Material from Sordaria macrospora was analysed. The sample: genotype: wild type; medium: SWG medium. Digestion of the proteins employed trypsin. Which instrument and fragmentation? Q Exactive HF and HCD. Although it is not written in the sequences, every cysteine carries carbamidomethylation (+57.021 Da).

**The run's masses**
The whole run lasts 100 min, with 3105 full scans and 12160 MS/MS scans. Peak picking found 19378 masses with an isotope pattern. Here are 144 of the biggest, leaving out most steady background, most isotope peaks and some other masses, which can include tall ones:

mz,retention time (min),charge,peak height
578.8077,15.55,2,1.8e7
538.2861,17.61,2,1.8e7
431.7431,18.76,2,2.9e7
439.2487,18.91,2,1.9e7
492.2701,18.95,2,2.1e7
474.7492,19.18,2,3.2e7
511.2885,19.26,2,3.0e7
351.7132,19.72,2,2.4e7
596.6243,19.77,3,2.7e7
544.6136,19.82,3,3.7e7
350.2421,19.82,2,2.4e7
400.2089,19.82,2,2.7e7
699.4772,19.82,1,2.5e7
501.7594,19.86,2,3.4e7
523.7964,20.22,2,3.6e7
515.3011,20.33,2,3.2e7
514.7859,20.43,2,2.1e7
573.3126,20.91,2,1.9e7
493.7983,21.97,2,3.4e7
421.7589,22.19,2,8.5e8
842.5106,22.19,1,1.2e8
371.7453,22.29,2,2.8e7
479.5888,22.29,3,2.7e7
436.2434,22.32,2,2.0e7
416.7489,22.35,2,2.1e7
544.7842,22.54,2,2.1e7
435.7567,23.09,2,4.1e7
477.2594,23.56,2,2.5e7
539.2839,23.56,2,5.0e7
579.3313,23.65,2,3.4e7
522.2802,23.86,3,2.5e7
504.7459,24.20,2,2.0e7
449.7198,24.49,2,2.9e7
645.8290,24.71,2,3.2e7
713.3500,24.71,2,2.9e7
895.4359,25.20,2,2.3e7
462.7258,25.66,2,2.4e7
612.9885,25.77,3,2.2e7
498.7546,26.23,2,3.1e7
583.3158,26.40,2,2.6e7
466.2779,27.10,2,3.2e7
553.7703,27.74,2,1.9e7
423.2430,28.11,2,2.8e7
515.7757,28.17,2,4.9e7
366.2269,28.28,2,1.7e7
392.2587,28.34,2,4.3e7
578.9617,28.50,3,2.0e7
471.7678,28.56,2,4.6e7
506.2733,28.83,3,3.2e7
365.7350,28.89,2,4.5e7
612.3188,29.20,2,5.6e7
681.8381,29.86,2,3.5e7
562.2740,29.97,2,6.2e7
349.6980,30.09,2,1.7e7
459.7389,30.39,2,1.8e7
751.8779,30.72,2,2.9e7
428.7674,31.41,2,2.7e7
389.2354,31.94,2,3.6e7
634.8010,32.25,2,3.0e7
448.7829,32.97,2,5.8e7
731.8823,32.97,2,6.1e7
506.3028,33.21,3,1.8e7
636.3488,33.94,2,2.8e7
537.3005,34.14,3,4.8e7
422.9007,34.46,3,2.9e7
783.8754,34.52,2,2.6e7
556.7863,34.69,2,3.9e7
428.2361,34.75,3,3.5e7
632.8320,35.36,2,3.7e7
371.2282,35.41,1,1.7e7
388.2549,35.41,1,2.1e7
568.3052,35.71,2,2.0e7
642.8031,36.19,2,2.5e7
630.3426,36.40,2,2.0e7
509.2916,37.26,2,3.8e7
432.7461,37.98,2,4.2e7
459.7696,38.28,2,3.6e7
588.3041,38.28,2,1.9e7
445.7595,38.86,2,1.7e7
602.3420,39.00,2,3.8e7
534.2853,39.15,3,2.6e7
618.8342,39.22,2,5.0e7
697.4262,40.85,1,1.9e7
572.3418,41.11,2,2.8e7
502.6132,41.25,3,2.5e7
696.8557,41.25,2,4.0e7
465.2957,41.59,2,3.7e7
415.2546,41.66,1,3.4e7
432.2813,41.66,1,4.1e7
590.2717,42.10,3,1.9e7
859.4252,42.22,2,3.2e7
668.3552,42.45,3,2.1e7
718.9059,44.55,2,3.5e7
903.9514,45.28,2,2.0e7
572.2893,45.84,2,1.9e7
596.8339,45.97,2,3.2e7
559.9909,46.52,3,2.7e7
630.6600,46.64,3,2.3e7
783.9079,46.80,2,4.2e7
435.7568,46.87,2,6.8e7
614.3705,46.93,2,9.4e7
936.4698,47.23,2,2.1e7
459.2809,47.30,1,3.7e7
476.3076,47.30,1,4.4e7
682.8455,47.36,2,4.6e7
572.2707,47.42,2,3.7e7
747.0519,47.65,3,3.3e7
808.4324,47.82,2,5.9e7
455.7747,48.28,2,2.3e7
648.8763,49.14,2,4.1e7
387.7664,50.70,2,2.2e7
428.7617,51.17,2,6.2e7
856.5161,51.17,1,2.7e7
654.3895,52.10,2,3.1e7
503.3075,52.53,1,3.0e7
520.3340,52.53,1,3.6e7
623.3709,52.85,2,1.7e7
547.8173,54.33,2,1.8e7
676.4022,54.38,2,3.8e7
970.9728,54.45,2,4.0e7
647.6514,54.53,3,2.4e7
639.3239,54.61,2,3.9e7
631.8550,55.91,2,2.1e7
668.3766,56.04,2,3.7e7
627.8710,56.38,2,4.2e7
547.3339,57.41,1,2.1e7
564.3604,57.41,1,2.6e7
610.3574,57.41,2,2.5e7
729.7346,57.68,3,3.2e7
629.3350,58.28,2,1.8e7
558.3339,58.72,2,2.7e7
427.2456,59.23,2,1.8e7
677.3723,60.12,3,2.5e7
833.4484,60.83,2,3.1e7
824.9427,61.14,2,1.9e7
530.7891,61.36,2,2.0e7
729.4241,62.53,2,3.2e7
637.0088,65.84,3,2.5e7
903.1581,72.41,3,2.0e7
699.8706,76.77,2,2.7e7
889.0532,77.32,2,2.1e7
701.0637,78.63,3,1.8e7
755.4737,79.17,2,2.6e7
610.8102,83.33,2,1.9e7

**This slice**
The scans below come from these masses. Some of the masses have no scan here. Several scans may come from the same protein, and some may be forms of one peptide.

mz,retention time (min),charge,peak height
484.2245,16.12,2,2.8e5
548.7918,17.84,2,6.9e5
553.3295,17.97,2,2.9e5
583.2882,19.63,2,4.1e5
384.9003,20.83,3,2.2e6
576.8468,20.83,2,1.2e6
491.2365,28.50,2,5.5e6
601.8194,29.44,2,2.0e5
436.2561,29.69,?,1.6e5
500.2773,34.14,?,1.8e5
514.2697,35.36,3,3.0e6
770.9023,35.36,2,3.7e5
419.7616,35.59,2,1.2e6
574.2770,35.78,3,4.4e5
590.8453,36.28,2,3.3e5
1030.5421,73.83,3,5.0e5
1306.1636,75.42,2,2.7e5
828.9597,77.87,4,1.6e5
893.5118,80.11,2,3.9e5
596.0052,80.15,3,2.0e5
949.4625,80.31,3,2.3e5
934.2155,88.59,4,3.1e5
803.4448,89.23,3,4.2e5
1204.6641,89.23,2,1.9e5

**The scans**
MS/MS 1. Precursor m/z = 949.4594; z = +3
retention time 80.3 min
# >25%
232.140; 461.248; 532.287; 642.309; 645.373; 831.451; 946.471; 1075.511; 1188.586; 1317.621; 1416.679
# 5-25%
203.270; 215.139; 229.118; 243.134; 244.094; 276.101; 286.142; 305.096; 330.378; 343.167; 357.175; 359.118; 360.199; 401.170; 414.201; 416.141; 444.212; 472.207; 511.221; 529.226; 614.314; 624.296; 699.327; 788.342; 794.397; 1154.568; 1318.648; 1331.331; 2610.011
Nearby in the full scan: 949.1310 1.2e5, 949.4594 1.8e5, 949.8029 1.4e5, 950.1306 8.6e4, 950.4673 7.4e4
Peak labels:
232.140: y2+ +GR
360.199: y3+ +Q
461.248: y4+ +T
532.287: y5+ +A
645.373: y6+ +L
831.451: y7+ +W
946.471: y8+ +D
1075.511: y9+ +E
1188.586: y10+ +L
1317.621: y11+ +E
286.142: b3+ +GDI
401.170: b4+ +D
472.207: b5+ +A
529.226: b6+ +G
642.309: b7+ +I
699.327: b8+ +G
1154.568: b12+
343.167: y3-NH3+
444.212: y4-NH3+
511.221: b6-H2O+
624.296: b7-H2O+
794.397: b9-H2O+
614.314: a7+
215.139: internal-LE-CO
229.118: internal-DI
243.134: internal-LE
244.094: internal-EN
276.101: internal-QM[Oxidation]
357.175: internal-LEN
414.201: internal-GLEN
Possible sequences:
1. GDIDAGIGLENVQM[Oxidation]VELEDWLATQGR as its M+1 isotope, about even
2. GDIDAGIGLENVQ[Deamidated]M[Oxidation]VELEDWLATQGR, less likely
3. GDIDAGIGLEN[Deamidated]VQM[Oxidation]VELEDWLATQGR, less likely
A deamidated peptide is hard to tell from a heavier isotope of the unmodified one.
Protein: 4-amino-5-hydroxymethyl-2-methylpyrimidine phosphate synthase (SMACR_07852, A0A8S8ZRN8)

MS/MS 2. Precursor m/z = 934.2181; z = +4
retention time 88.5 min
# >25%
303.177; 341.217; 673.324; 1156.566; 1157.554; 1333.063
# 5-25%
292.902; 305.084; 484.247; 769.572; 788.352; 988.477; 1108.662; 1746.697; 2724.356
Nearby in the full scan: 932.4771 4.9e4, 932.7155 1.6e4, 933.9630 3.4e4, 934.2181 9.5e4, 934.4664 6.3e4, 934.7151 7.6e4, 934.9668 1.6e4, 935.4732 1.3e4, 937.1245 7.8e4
Peak labels:
303.177: y2+ +QR
673.324: y6+
788.352: y7+ +D
988.477: y9+ +SI
1156.566: y11+ +PA
341.217: b3+ +LQV
Possible sequences:
1. LQVLGPEFTPNYTNEFLDWALQPASIDPTGDQR as its M+1 isotope, about even
Protein: 4-amino-5-hydroxymethyl-2-methylpyrimidine phosphate synthase (SMACR_07852, A0A8S8ZRN8), if the peptide is right

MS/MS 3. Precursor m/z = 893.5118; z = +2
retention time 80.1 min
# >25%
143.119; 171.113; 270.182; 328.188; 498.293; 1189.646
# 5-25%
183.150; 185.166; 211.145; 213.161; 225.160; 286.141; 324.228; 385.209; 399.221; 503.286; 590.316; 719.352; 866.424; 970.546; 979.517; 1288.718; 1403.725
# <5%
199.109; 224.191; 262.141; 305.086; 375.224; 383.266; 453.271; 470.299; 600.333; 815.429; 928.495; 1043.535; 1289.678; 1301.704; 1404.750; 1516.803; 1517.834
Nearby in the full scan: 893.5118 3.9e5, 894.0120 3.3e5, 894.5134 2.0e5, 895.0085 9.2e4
Peak labels:
262.141: y2+ +DK
375.224: y3+ +L
503.286: y4+ +Q
590.316: y5+ +S
719.352: y6+ +E
866.424: y7+ +F
979.517: y8+ +L
1189.646: y10+ +PL
1288.718: y11+ +V
1403.725: y12+ +D
171.113: b2+ +AV
270.182: b3+ +V
383.266: b4+ +L
498.293: b5+ +D
143.119: a2+
470.299: a5+
183.150: internal-PL-CO
185.166: internal-VL-CO
211.145: internal-PL
213.161: internal-VL
324.228: internal-PLL
328.188: internal-VLD
Possible sequences:
1. AVVLDVPLLFESQLDK, highly likely
Protein: Dephospho-CoA kinase (SMACR_06457, A0A8S8ZNR2)

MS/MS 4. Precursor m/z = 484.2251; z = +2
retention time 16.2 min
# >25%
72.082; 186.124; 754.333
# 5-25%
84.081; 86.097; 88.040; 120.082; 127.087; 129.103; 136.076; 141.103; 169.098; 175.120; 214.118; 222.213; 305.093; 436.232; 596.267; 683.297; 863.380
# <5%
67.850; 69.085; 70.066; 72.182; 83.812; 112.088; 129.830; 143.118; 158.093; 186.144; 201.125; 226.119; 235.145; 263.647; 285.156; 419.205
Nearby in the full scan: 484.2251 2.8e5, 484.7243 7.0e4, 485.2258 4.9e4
Peak labels:
175.120: y1+ +R
436.232: y4+ +GGF
596.267: y5+ +C
683.297: y6+ +S
754.333: y7+ +A
214.118: b2+ +NV
285.156: b3+ +A
158.093: y1-NH3+
419.205: y4-NH3+
186.124: a2+
305.093: internal-SCG
72.082: Imm-V
112.088: Imm-R-NH3
120.082: Imm-F
Possible sequences:
1. NVASCGGFR, almost certain
Protein: 4-amino-5-hydroxymethyl-2-methylpyrimidine phosphate synthase (SMACR_07852, A0A8S8ZRN8)

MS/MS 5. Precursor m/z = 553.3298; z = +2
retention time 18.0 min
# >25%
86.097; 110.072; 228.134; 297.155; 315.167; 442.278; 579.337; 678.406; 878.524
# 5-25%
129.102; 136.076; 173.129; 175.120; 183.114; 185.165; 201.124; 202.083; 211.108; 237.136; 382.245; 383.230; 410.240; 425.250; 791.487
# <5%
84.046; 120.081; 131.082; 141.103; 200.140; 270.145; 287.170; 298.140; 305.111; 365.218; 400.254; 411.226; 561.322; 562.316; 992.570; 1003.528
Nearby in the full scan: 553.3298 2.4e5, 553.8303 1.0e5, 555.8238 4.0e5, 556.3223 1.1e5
Peak labels:
175.120: y1+ +R
442.278: y4+ +PAV
579.337: y5+ +H
678.406: y6+ +V
791.487: y7+ +I
878.524: y8+ +S
992.570: y9+ +N
228.134: b2+ +LN
315.167: b3+ +S
425.250: y4-NH3+
562.316: y5-NH3+
211.108: b2-NH3+
297.155: b3-H2O+
298.140: b3-NH3+
410.240: b4-H2O+
411.226: b4-NH3+
200.140: a2+
287.170: a3+
173.129: internal-SI-CO
183.114: internal-SI-H2O
201.124: internal-SI
202.083: internal-NS
237.136: internal-VH
86.097: Imm-L/I
110.072: Imm-H
Possible sequences:
1. LNSIVHPAVR, almost certain
Protein: Dephospho-CoA kinase (SMACR_06457, A0A8S8ZNR2)

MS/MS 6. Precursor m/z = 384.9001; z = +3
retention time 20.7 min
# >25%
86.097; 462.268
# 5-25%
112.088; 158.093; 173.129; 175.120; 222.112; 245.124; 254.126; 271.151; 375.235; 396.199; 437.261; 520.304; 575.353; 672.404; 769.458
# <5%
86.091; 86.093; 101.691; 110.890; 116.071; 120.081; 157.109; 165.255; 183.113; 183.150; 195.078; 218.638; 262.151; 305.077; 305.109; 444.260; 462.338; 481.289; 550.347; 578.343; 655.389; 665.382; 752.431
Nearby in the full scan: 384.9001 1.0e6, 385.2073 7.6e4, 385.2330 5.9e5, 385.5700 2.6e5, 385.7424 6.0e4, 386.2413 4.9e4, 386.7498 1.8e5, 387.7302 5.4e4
Peak labels:
175.120: y1+ +R
262.151: y2+ +S
375.235: y3+ +L
462.268: y4+ +S
575.353: y5+ +I
672.404: y6+ +P
769.458: y7+ +P
520.304: y9++ +NR
481.289: b4+
578.343: b5+ +P
157.109: y1-H2O+
158.093: y1-NH3+
245.124: y2-NH3+
444.260: y4-H2O+
752.431: y7-NH3+
550.347: a5+
271.151: internal-NR
86.097: Imm-L/I
112.088: Imm-R-NH3
Possible sequences:
1. INRPPISLSR, almost certain
Protein: Large ribosomal subunit protein uL15/eL18 domain-containing protein (SMACR_06165, A0A8S8ZWQ9)

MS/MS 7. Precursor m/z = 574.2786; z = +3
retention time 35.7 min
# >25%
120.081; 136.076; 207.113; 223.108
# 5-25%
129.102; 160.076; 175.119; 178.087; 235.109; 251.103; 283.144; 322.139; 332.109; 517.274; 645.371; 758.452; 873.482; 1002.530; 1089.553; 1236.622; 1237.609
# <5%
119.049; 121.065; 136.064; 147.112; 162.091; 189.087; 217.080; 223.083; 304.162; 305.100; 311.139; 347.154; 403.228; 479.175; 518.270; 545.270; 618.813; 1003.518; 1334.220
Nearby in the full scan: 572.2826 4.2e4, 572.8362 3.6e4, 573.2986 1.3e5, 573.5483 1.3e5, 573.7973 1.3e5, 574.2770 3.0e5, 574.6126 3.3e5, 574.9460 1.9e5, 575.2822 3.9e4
Peak labels:
175.119: y1+ +R
304.162: y2+ +E
403.228: y3+ +V
517.274: y4+ +N
645.371: y5+ +K
758.452: y6+ +L
873.482: y7+ +D
1002.530: y8+ +E
1089.553: y9+ +S
1236.622: y10+ +F
618.813: y10++
545.270: y13+++ +YAY
251.103: b2+ +SY
322.139: b3+ +A
223.108: a2+
189.087: internal-SE-CO
207.113: internal-YA-CO
217.080: internal-SE
235.109: internal-YA
283.144: internal-YF-CO
311.139: internal-YF
332.109: internal-SED
479.175: internal-FSED
120.081: Imm-F
136.076: Imm-Y
Possible sequences:
1. SYAYFSEDLKNVER, almost certain
Protein: 4-amino-5-hydroxymethyl-2-methylpyrimidine phosphate synthase (SMACR_07852, A0A8S8ZRN8)

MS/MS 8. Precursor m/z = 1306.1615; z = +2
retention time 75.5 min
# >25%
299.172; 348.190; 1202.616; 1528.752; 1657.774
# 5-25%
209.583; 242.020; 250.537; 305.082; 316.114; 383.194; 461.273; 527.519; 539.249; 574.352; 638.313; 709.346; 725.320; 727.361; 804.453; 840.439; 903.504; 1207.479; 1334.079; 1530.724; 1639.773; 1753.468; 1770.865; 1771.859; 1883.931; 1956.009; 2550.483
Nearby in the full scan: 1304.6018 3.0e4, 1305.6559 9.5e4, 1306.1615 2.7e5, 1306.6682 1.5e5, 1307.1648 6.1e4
Peak labels:
348.190: y4+
461.273: y5+ +I
574.352: y6+ +I
804.453: y8+ +TE
903.504: y9+ +V
1202.616: y12+ +PSD
1528.752: y15+ +PND
1657.774: y16+ +E
1770.865: y17+ +L
1883.931: y18+ +L
316.114: b3+ +EEG
727.361: b7+
840.439: b8+ +L
1639.773: y16-H2O+
539.249: b5-H2O+
638.313: b6-H2O+
709.346: b7-H2O+
299.172: internal-GIQ
1771.859: y17+ iso1
Possible sequences:
1. EEGIQVALLEPNDPSDVTEIIGSGK as its M+1 isotope, highly likely
Protein: 4-amino-5-hydroxymethyl-2-methylpyrimidine phosphate synthase (SMACR_07852, A0A8S8ZRN8)

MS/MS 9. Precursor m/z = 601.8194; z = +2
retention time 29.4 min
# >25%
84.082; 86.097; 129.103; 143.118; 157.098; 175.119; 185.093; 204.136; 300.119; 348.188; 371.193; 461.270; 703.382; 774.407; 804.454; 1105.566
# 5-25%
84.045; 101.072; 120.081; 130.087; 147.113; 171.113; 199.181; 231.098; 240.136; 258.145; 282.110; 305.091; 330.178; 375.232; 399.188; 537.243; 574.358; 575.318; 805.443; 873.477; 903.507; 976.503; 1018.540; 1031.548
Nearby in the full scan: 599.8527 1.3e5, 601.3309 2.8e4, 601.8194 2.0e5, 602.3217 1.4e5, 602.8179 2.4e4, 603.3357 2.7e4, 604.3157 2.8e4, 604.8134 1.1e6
Peak labels:
147.113: y1+ +K
204.136: y2+ +G
348.188: y4+ +GS
461.270: y5+ +I
574.358: y6+ +I
804.454: y8+ +TE
903.507: y9+ +V
1018.540: y10+ +D
1105.566: y11+ +S
185.093: b2+ +PS
300.119: b3+ +D
399.188: b4+ +V
129.103: y1-H2O+
130.087: y1-NH3+
330.178: y4-H2O+
282.110: b3-H2O+
157.098: a2+
371.193: a4+
143.118: internal-IG-CO
171.113: internal-IG
231.098: internal-TE
240.136: internal-IGS-H2O
258.145: internal-IGS
84.045: Imm-E-H2O
84.082: Imm-K-NH3
86.097: Imm-L/I
Possible sequences:
1. PSDVTEIIGSGK, almost certain
Protein: 4-amino-5-hydroxymethyl-2-methylpyrimidine phosphate synthase (SMACR_07852, A0A8S8ZRN8)

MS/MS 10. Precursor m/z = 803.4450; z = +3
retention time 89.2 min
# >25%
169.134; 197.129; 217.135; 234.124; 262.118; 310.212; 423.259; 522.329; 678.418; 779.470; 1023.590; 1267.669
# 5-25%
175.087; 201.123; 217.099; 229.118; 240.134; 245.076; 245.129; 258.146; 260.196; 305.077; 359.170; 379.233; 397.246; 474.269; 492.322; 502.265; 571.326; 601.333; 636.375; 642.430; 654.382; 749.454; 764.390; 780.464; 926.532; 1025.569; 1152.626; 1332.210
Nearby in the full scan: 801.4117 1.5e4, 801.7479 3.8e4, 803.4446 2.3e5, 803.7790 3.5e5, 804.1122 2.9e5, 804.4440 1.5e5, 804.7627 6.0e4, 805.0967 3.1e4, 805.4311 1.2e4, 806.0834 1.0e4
Peak labels:
260.196: y2+ +LK
423.259: y3+ +Y
522.329: y4+ +V
678.418: y6+ +GV
779.470: y7+ +T
926.532: y8+ +F
1023.590: y9+ +P
1152.626: y10+ +E
1267.669: y11+ +D
1025.569: y19++
262.118: b2+ +NF
359.170: b3+ +P
571.326: b5+ +VL
234.124: a2+
169.134: internal-PV-CO
197.129: internal-PV
201.123: internal-LS
217.135: internal-FP-CO
229.118: internal-LD
240.134: internal-SIG-H2O
245.076: internal-DE
245.129: internal-FP
258.146: internal-SIG
310.212: internal-PVL
397.246: internal-PVLS
502.265: internal-PFTGV
601.333: internal-PFTGVV
Possible sequences:
1. NFPVLSIGSLLDEPFTGVVYLK, almost certain
Protein: 4-amino-5-hydroxymethyl-2-methylpyrimidine phosphate synthase (SMACR_07852, A0A8S8ZRN8)

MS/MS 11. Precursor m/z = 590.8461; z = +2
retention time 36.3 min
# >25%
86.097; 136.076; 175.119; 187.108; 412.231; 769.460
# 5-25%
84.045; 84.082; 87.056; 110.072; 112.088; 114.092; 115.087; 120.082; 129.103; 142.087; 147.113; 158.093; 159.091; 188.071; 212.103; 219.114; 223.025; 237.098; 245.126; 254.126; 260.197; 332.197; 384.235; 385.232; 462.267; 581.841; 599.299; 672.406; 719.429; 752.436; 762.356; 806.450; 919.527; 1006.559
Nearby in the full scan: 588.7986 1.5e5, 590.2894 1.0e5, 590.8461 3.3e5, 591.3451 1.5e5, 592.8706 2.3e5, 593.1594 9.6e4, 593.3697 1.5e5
Relative to scan 6, this peptide measures about 28.00 Da heavier. Recurring here: scan 6's y1+, y4+, y6+ and y7+.
Peak labels:
175.119: y1+ +R
462.267: y4+ +SLS
672.406: y6+ +PI
769.460: y7+ +P
385.232: y7++
142.087: b1+ +[Formyl]-I
412.231: b3+ +NR
719.429: b6+ +PPI
806.450: b7+ +S
919.527: b8+ +L
1006.559: b9+ +S
158.093: y1-NH3+
245.126: y2-NH3+
752.436: y7-NH3+
114.092: a1+
384.235: a3+
581.841: precursor-H2O++
86.097: Imm-L/I
87.056: Imm-N
112.088: Imm-R-NH3
Possible sequences:
1. [Formyl]-INRPPISLSR, highly likely
Protein: Large ribosomal subunit protein uL15/eL18 domain-containing protein (SMACR_06165, A0A8S8ZWQ9)

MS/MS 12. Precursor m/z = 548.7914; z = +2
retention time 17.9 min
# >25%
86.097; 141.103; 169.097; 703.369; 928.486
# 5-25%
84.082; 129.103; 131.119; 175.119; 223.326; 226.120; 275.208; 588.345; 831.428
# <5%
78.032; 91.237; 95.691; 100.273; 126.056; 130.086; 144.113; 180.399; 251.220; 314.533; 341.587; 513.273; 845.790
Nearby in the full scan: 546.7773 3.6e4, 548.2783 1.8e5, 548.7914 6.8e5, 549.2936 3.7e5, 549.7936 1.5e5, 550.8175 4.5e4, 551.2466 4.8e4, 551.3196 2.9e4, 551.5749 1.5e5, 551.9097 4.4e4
Peak labels:
175.119: y1+ +R
588.345: y5+
703.369: y6+ +D
831.428: y7+ +Q
928.486: y8+ +P
513.273: y9++ +P
169.097: b2+ +AP
141.103: a2+
226.120: internal-PQ
86.097: Imm-L/I
Possible sequences:
1. APPQDVNLSR, almost certain
Protein: Coatomer subunit zeta (SMACR_05829, A0A8S8ZLV3)

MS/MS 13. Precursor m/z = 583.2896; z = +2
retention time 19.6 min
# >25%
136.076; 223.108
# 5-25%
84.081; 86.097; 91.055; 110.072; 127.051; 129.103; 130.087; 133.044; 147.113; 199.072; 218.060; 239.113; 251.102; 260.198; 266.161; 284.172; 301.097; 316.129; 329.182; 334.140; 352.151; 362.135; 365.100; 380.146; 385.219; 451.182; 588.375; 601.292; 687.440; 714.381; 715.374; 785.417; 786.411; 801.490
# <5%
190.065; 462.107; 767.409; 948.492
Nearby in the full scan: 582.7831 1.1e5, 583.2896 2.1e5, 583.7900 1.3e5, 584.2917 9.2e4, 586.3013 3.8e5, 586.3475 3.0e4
Peak labels:
147.113: y1+ +K
260.198: y2+ +I
588.375: y6+
687.440: y7+ +V
801.490: y8+ +N
218.060: b2+ +CG
365.100: b3+ +M[Oxidation]
129.103: y1-H2O+
130.087: y1-NH3+
301.097: b3-CH4SO+
462.107: b4-NH3+
133.044: a1+
190.065: a2+
329.182: internal-SGAI
84.081: Imm-K-NH3
86.097: Imm-L/I
Possible sequences:
1. CGM[Oxidation]NVSGAIIK, almost certain
Protein: 4-amino-5-hydroxymethyl-2-methylpyrimidine phosphate synthase (SMACR_07852, A0A8S8ZRN8)

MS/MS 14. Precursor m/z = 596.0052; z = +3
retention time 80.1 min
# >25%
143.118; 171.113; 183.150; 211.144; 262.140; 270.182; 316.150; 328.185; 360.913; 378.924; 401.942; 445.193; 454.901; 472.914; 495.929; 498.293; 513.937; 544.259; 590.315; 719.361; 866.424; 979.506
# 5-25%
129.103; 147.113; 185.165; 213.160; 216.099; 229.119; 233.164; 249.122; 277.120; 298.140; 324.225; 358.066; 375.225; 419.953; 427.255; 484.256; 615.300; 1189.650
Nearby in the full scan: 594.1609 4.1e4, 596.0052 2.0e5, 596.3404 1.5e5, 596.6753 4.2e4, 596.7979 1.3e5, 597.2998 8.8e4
Same neutral mass as scan 3, in a different charge state and at about the same time. Shared peaks include scan 3's b5+, y2+, y3+, y5+, y6+, y7+, y8+ and y10+.
Peak labels:
147.113: y1+ +K
262.140: y2+ +D
375.225: y3+ +L
590.315: y5+ +SQ
719.361: y6+ +E
866.424: y7+ +F
979.506: y8+ +L
1189.650: y10+ +PL
171.113: b2+ +AV
270.182: b3+ +V
498.293: b5+ +LD
129.103: y1-H2O+
143.118: a2+
328.185: internal-VLD
427.255: internal-VVLD
Possible sequences:
1. AVVLDVPLLFESQLDK, almost certain
Protein: Dephospho-CoA kinase (SMACR_06457, A0A8S8ZNR2)

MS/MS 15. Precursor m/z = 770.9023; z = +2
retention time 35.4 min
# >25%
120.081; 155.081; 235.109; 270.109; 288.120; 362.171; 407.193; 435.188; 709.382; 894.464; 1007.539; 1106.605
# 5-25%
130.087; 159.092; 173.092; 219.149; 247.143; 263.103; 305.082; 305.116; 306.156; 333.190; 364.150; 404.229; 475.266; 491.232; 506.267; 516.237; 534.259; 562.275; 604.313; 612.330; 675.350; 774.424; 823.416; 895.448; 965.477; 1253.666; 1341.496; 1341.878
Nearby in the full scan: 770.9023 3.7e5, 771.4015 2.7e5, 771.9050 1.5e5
Peak labels:
333.190: y2+ +WK
404.229: y3+ +A
475.266: y4+ +A
612.330: y5+ +H
709.382: y6+ +P
823.416: y7+ +N
894.464: y8+ +A
1007.539: y9+ +L
1106.605: y10+ +V
1253.666: y11+ +F
173.092: b2+ +AT
288.120: b3+ +D
435.188: b4+ +F
534.259: b5+ +V
130.087: y1-NH3+
155.081: b2-H2O+
270.109: b3-H2O+
516.237: b5-H2O+
407.193: a4+
219.149: internal-FV-CO
235.109: internal-DF-CO
247.143: internal-FV
263.103: internal-DF
306.156: internal-PHA
362.171: internal-DFV
364.150: internal-TDF
120.081: Imm-F
159.092: Imm-W
Possible sequences:
1. ATDFVLANPHAAWK, almost certain
Protein: 4-amino-5-hydroxymethyl-2-methylpyrimidine phosphate synthase (SMACR_07852, A0A8S8ZRN8)

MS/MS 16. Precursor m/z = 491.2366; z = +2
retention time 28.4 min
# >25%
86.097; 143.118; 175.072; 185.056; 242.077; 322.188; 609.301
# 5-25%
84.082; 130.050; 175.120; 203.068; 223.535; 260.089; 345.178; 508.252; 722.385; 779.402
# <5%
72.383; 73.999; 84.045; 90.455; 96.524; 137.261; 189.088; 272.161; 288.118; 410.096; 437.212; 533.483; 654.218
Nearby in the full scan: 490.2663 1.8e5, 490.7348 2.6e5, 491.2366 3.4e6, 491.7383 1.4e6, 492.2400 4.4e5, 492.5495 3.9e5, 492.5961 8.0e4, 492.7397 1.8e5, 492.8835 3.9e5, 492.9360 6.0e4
Peak labels:
175.120: y1+ +R
322.188: y2+ +F
437.212: y3+ +D
508.252: y4+ +A
609.301: y5+ +T
722.385: y6+ +I
779.402: y7+ +G
203.068: b2+ +DS
260.089: b3+ +G
185.056: b2-H2O+
242.077: b3-H2O+
175.072: a2+
272.161: internal-GIT
288.118: internal-TAD
86.097: Imm-L/I
Possible sequences:
1. DSGITADFR, almost certain
Protein: 4-amino-5-hydroxymethyl-2-methylpyrimidine phosphate synthase (SMACR_07852, A0A8S8ZRN8)

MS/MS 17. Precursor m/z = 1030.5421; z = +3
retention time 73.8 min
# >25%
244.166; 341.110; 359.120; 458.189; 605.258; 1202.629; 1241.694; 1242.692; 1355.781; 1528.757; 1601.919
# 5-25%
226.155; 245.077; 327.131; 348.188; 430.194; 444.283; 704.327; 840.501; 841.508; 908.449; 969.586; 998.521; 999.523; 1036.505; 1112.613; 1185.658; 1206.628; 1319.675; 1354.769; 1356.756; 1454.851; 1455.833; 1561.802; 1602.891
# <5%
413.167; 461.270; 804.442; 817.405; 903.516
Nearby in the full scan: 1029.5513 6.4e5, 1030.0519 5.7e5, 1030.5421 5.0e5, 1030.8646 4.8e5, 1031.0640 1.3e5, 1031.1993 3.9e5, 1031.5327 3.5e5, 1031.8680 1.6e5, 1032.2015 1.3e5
Compared with scan 9, this peptide measures about 1886.98 Da heavier. Recurring here: scan 9's y4+, y5+, y8+ and y9+.
Peak labels:
348.188: y4+
461.270: y5+ +I
804.442: y8+ +TEI
903.516: y9+ +V
1202.629: y12+ +PSD
1528.757: y15+ +PND
908.449: b8+
1036.505: b9+ +Q
1206.628: b11+ +VA
1319.675: b12+ +L
1561.802: b14+ +LE
Possible sequences:
1. GFFKEEGIQVALLEPNDPSDVTEIIGSGK, highly likely
Protein: 4-amino-5-hydroxymethyl-2-methylpyrimidine phosphate synthase (SMACR_07852, A0A8S8ZRN8)

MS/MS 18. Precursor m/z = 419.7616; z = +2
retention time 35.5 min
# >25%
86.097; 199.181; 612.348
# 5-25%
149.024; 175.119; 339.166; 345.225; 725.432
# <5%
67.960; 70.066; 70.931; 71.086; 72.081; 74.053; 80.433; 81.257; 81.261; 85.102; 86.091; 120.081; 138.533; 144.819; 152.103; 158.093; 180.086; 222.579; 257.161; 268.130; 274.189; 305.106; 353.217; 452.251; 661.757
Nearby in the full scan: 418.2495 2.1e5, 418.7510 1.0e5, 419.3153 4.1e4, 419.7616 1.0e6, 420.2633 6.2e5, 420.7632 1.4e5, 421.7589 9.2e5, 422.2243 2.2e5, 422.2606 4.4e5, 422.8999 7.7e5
Peak labels: -
Possible sequences: none found

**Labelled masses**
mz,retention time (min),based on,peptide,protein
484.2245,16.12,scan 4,NVASCGGFR,4-amino-5-hydroxymethyl-2-methylpyrimidine phosphate synthase (A0A8S8ZRN8)
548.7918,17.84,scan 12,APPQDVNLSR,Coatomer subunit zeta (A0A8S8ZLV3)
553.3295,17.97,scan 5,LNSIVHPAVR,Dephospho-CoA kinase (A0A8S8ZNR2)
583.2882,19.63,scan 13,CGM[Oxidation]NVSGAIIK,4-amino-5-hydroxymethyl-2-methylpyrimidine phosphate synthase (A0A8S8ZRN8)
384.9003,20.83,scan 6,INRPPISLSR,Large ribosomal subunit protein uL15/eL18 domain-containing protein (A0A8S8ZWQ9)
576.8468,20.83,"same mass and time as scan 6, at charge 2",INRPPISLSR,Large ribosomal subunit protein uL15/eL18 domain-containing protein (A0A8S8ZWQ9)
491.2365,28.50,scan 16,DSGITADFR,4-amino-5-hydroxymethyl-2-methylpyrimidine phosphate synthase (A0A8S8ZRN8)
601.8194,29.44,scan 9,PSDVTEIIGSGK,4-amino-5-hydroxymethyl-2-methylpyrimidine phosphate synthase (A0A8S8ZRN8)
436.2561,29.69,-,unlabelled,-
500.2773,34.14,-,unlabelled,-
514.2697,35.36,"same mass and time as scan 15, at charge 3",ATDFVLANPHAAWK,4-amino-5-hydroxymethyl-2-methylpyrimidine phosphate synthase (A0A8S8ZRN8)
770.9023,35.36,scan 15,ATDFVLANPHAAWK,4-amino-5-hydroxymethyl-2-methylpyrimidine phosphate synthase (A0A8S8ZRN8)
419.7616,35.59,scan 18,unlabelled,-
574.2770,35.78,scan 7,SYAYFSEDLKNVER,4-amino-5-hydroxymethyl-2-methylpyrimidine phosphate synthase (A0A8S8ZRN8)
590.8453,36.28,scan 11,[Formyl]-INRPPISLSR,Large ribosomal subunit protein uL15/eL18 domain-containing protein (A0A8S8ZWQ9)
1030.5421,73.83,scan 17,GFFKEEGIQVALLEPNDPSDVTEIIGSGK,4-amino-5-hydroxymethyl-2-methylpyrimidine phosphate synthase (A0A8S8ZRN8)
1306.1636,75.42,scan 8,EEGIQVALLEPNDPSDVTEIIGSGK as its M+1 isotope,4-amino-5-hydroxymethyl-2-methylpyrimidine phosphate synthase (A0A8S8ZRN8)
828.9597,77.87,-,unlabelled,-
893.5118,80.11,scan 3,AVVLDVPLLFESQLDK,Dephospho-CoA kinase (A0A8S8ZNR2)
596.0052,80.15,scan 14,AVVLDVPLLFESQLDK,Dephospho-CoA kinase (A0A8S8ZNR2)
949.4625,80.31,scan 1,GDIDAGIGLENVQM[Oxidation]VELEDWLATQGR as its M+1 isotope (uncertain),4-amino-5-hydroxymethyl-2-methylpyrimidine phosphate synthase (A0A8S8ZRN8)
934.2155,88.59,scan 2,LQVLGPEFTPNYTNEFLDWALQPASIDPTGDQR as its M+1 isotope (uncertain),"4-amino-5-hydroxymethyl-2-methylpyrimidine phosphate synthase (A0A8S8ZRN8), if the peptide is right"
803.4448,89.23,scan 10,NFPVLSIGSLLDEPFTGVVYLK,4-amino-5-hydroxymethyl-2-methylpyrimidine phosphate synthase (A0A8S8ZRN8)
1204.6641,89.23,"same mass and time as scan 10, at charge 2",NFPVLSIGSLLDEPFTGVVYLK,4-amino-5-hydroxymethyl-2-methylpyrimidine phosphate synthase (A0A8S8ZRN8)

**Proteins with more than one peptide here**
- Scans 1, 4, 7, 8, 9, 10, 13, 15, 16 and 17: 10 peptides of 4-amino-5-hydroxymethyl-2-methylpyrimidine phosphate synthase (SMACR_07852, A0A8S8ZRN8). These scans cover residues 28-56, 74-104, 141-177, 227-240, 261-274 and 326-334 of its 340 residues. Scan 2 may belong here too.
- Scans 3, 5 and 14: 2 peptides of Dephospho-CoA kinase (SMACR_06457, A0A8S8ZNR2). These scans cover residues 105-114 and 131-146 of its 445 residues.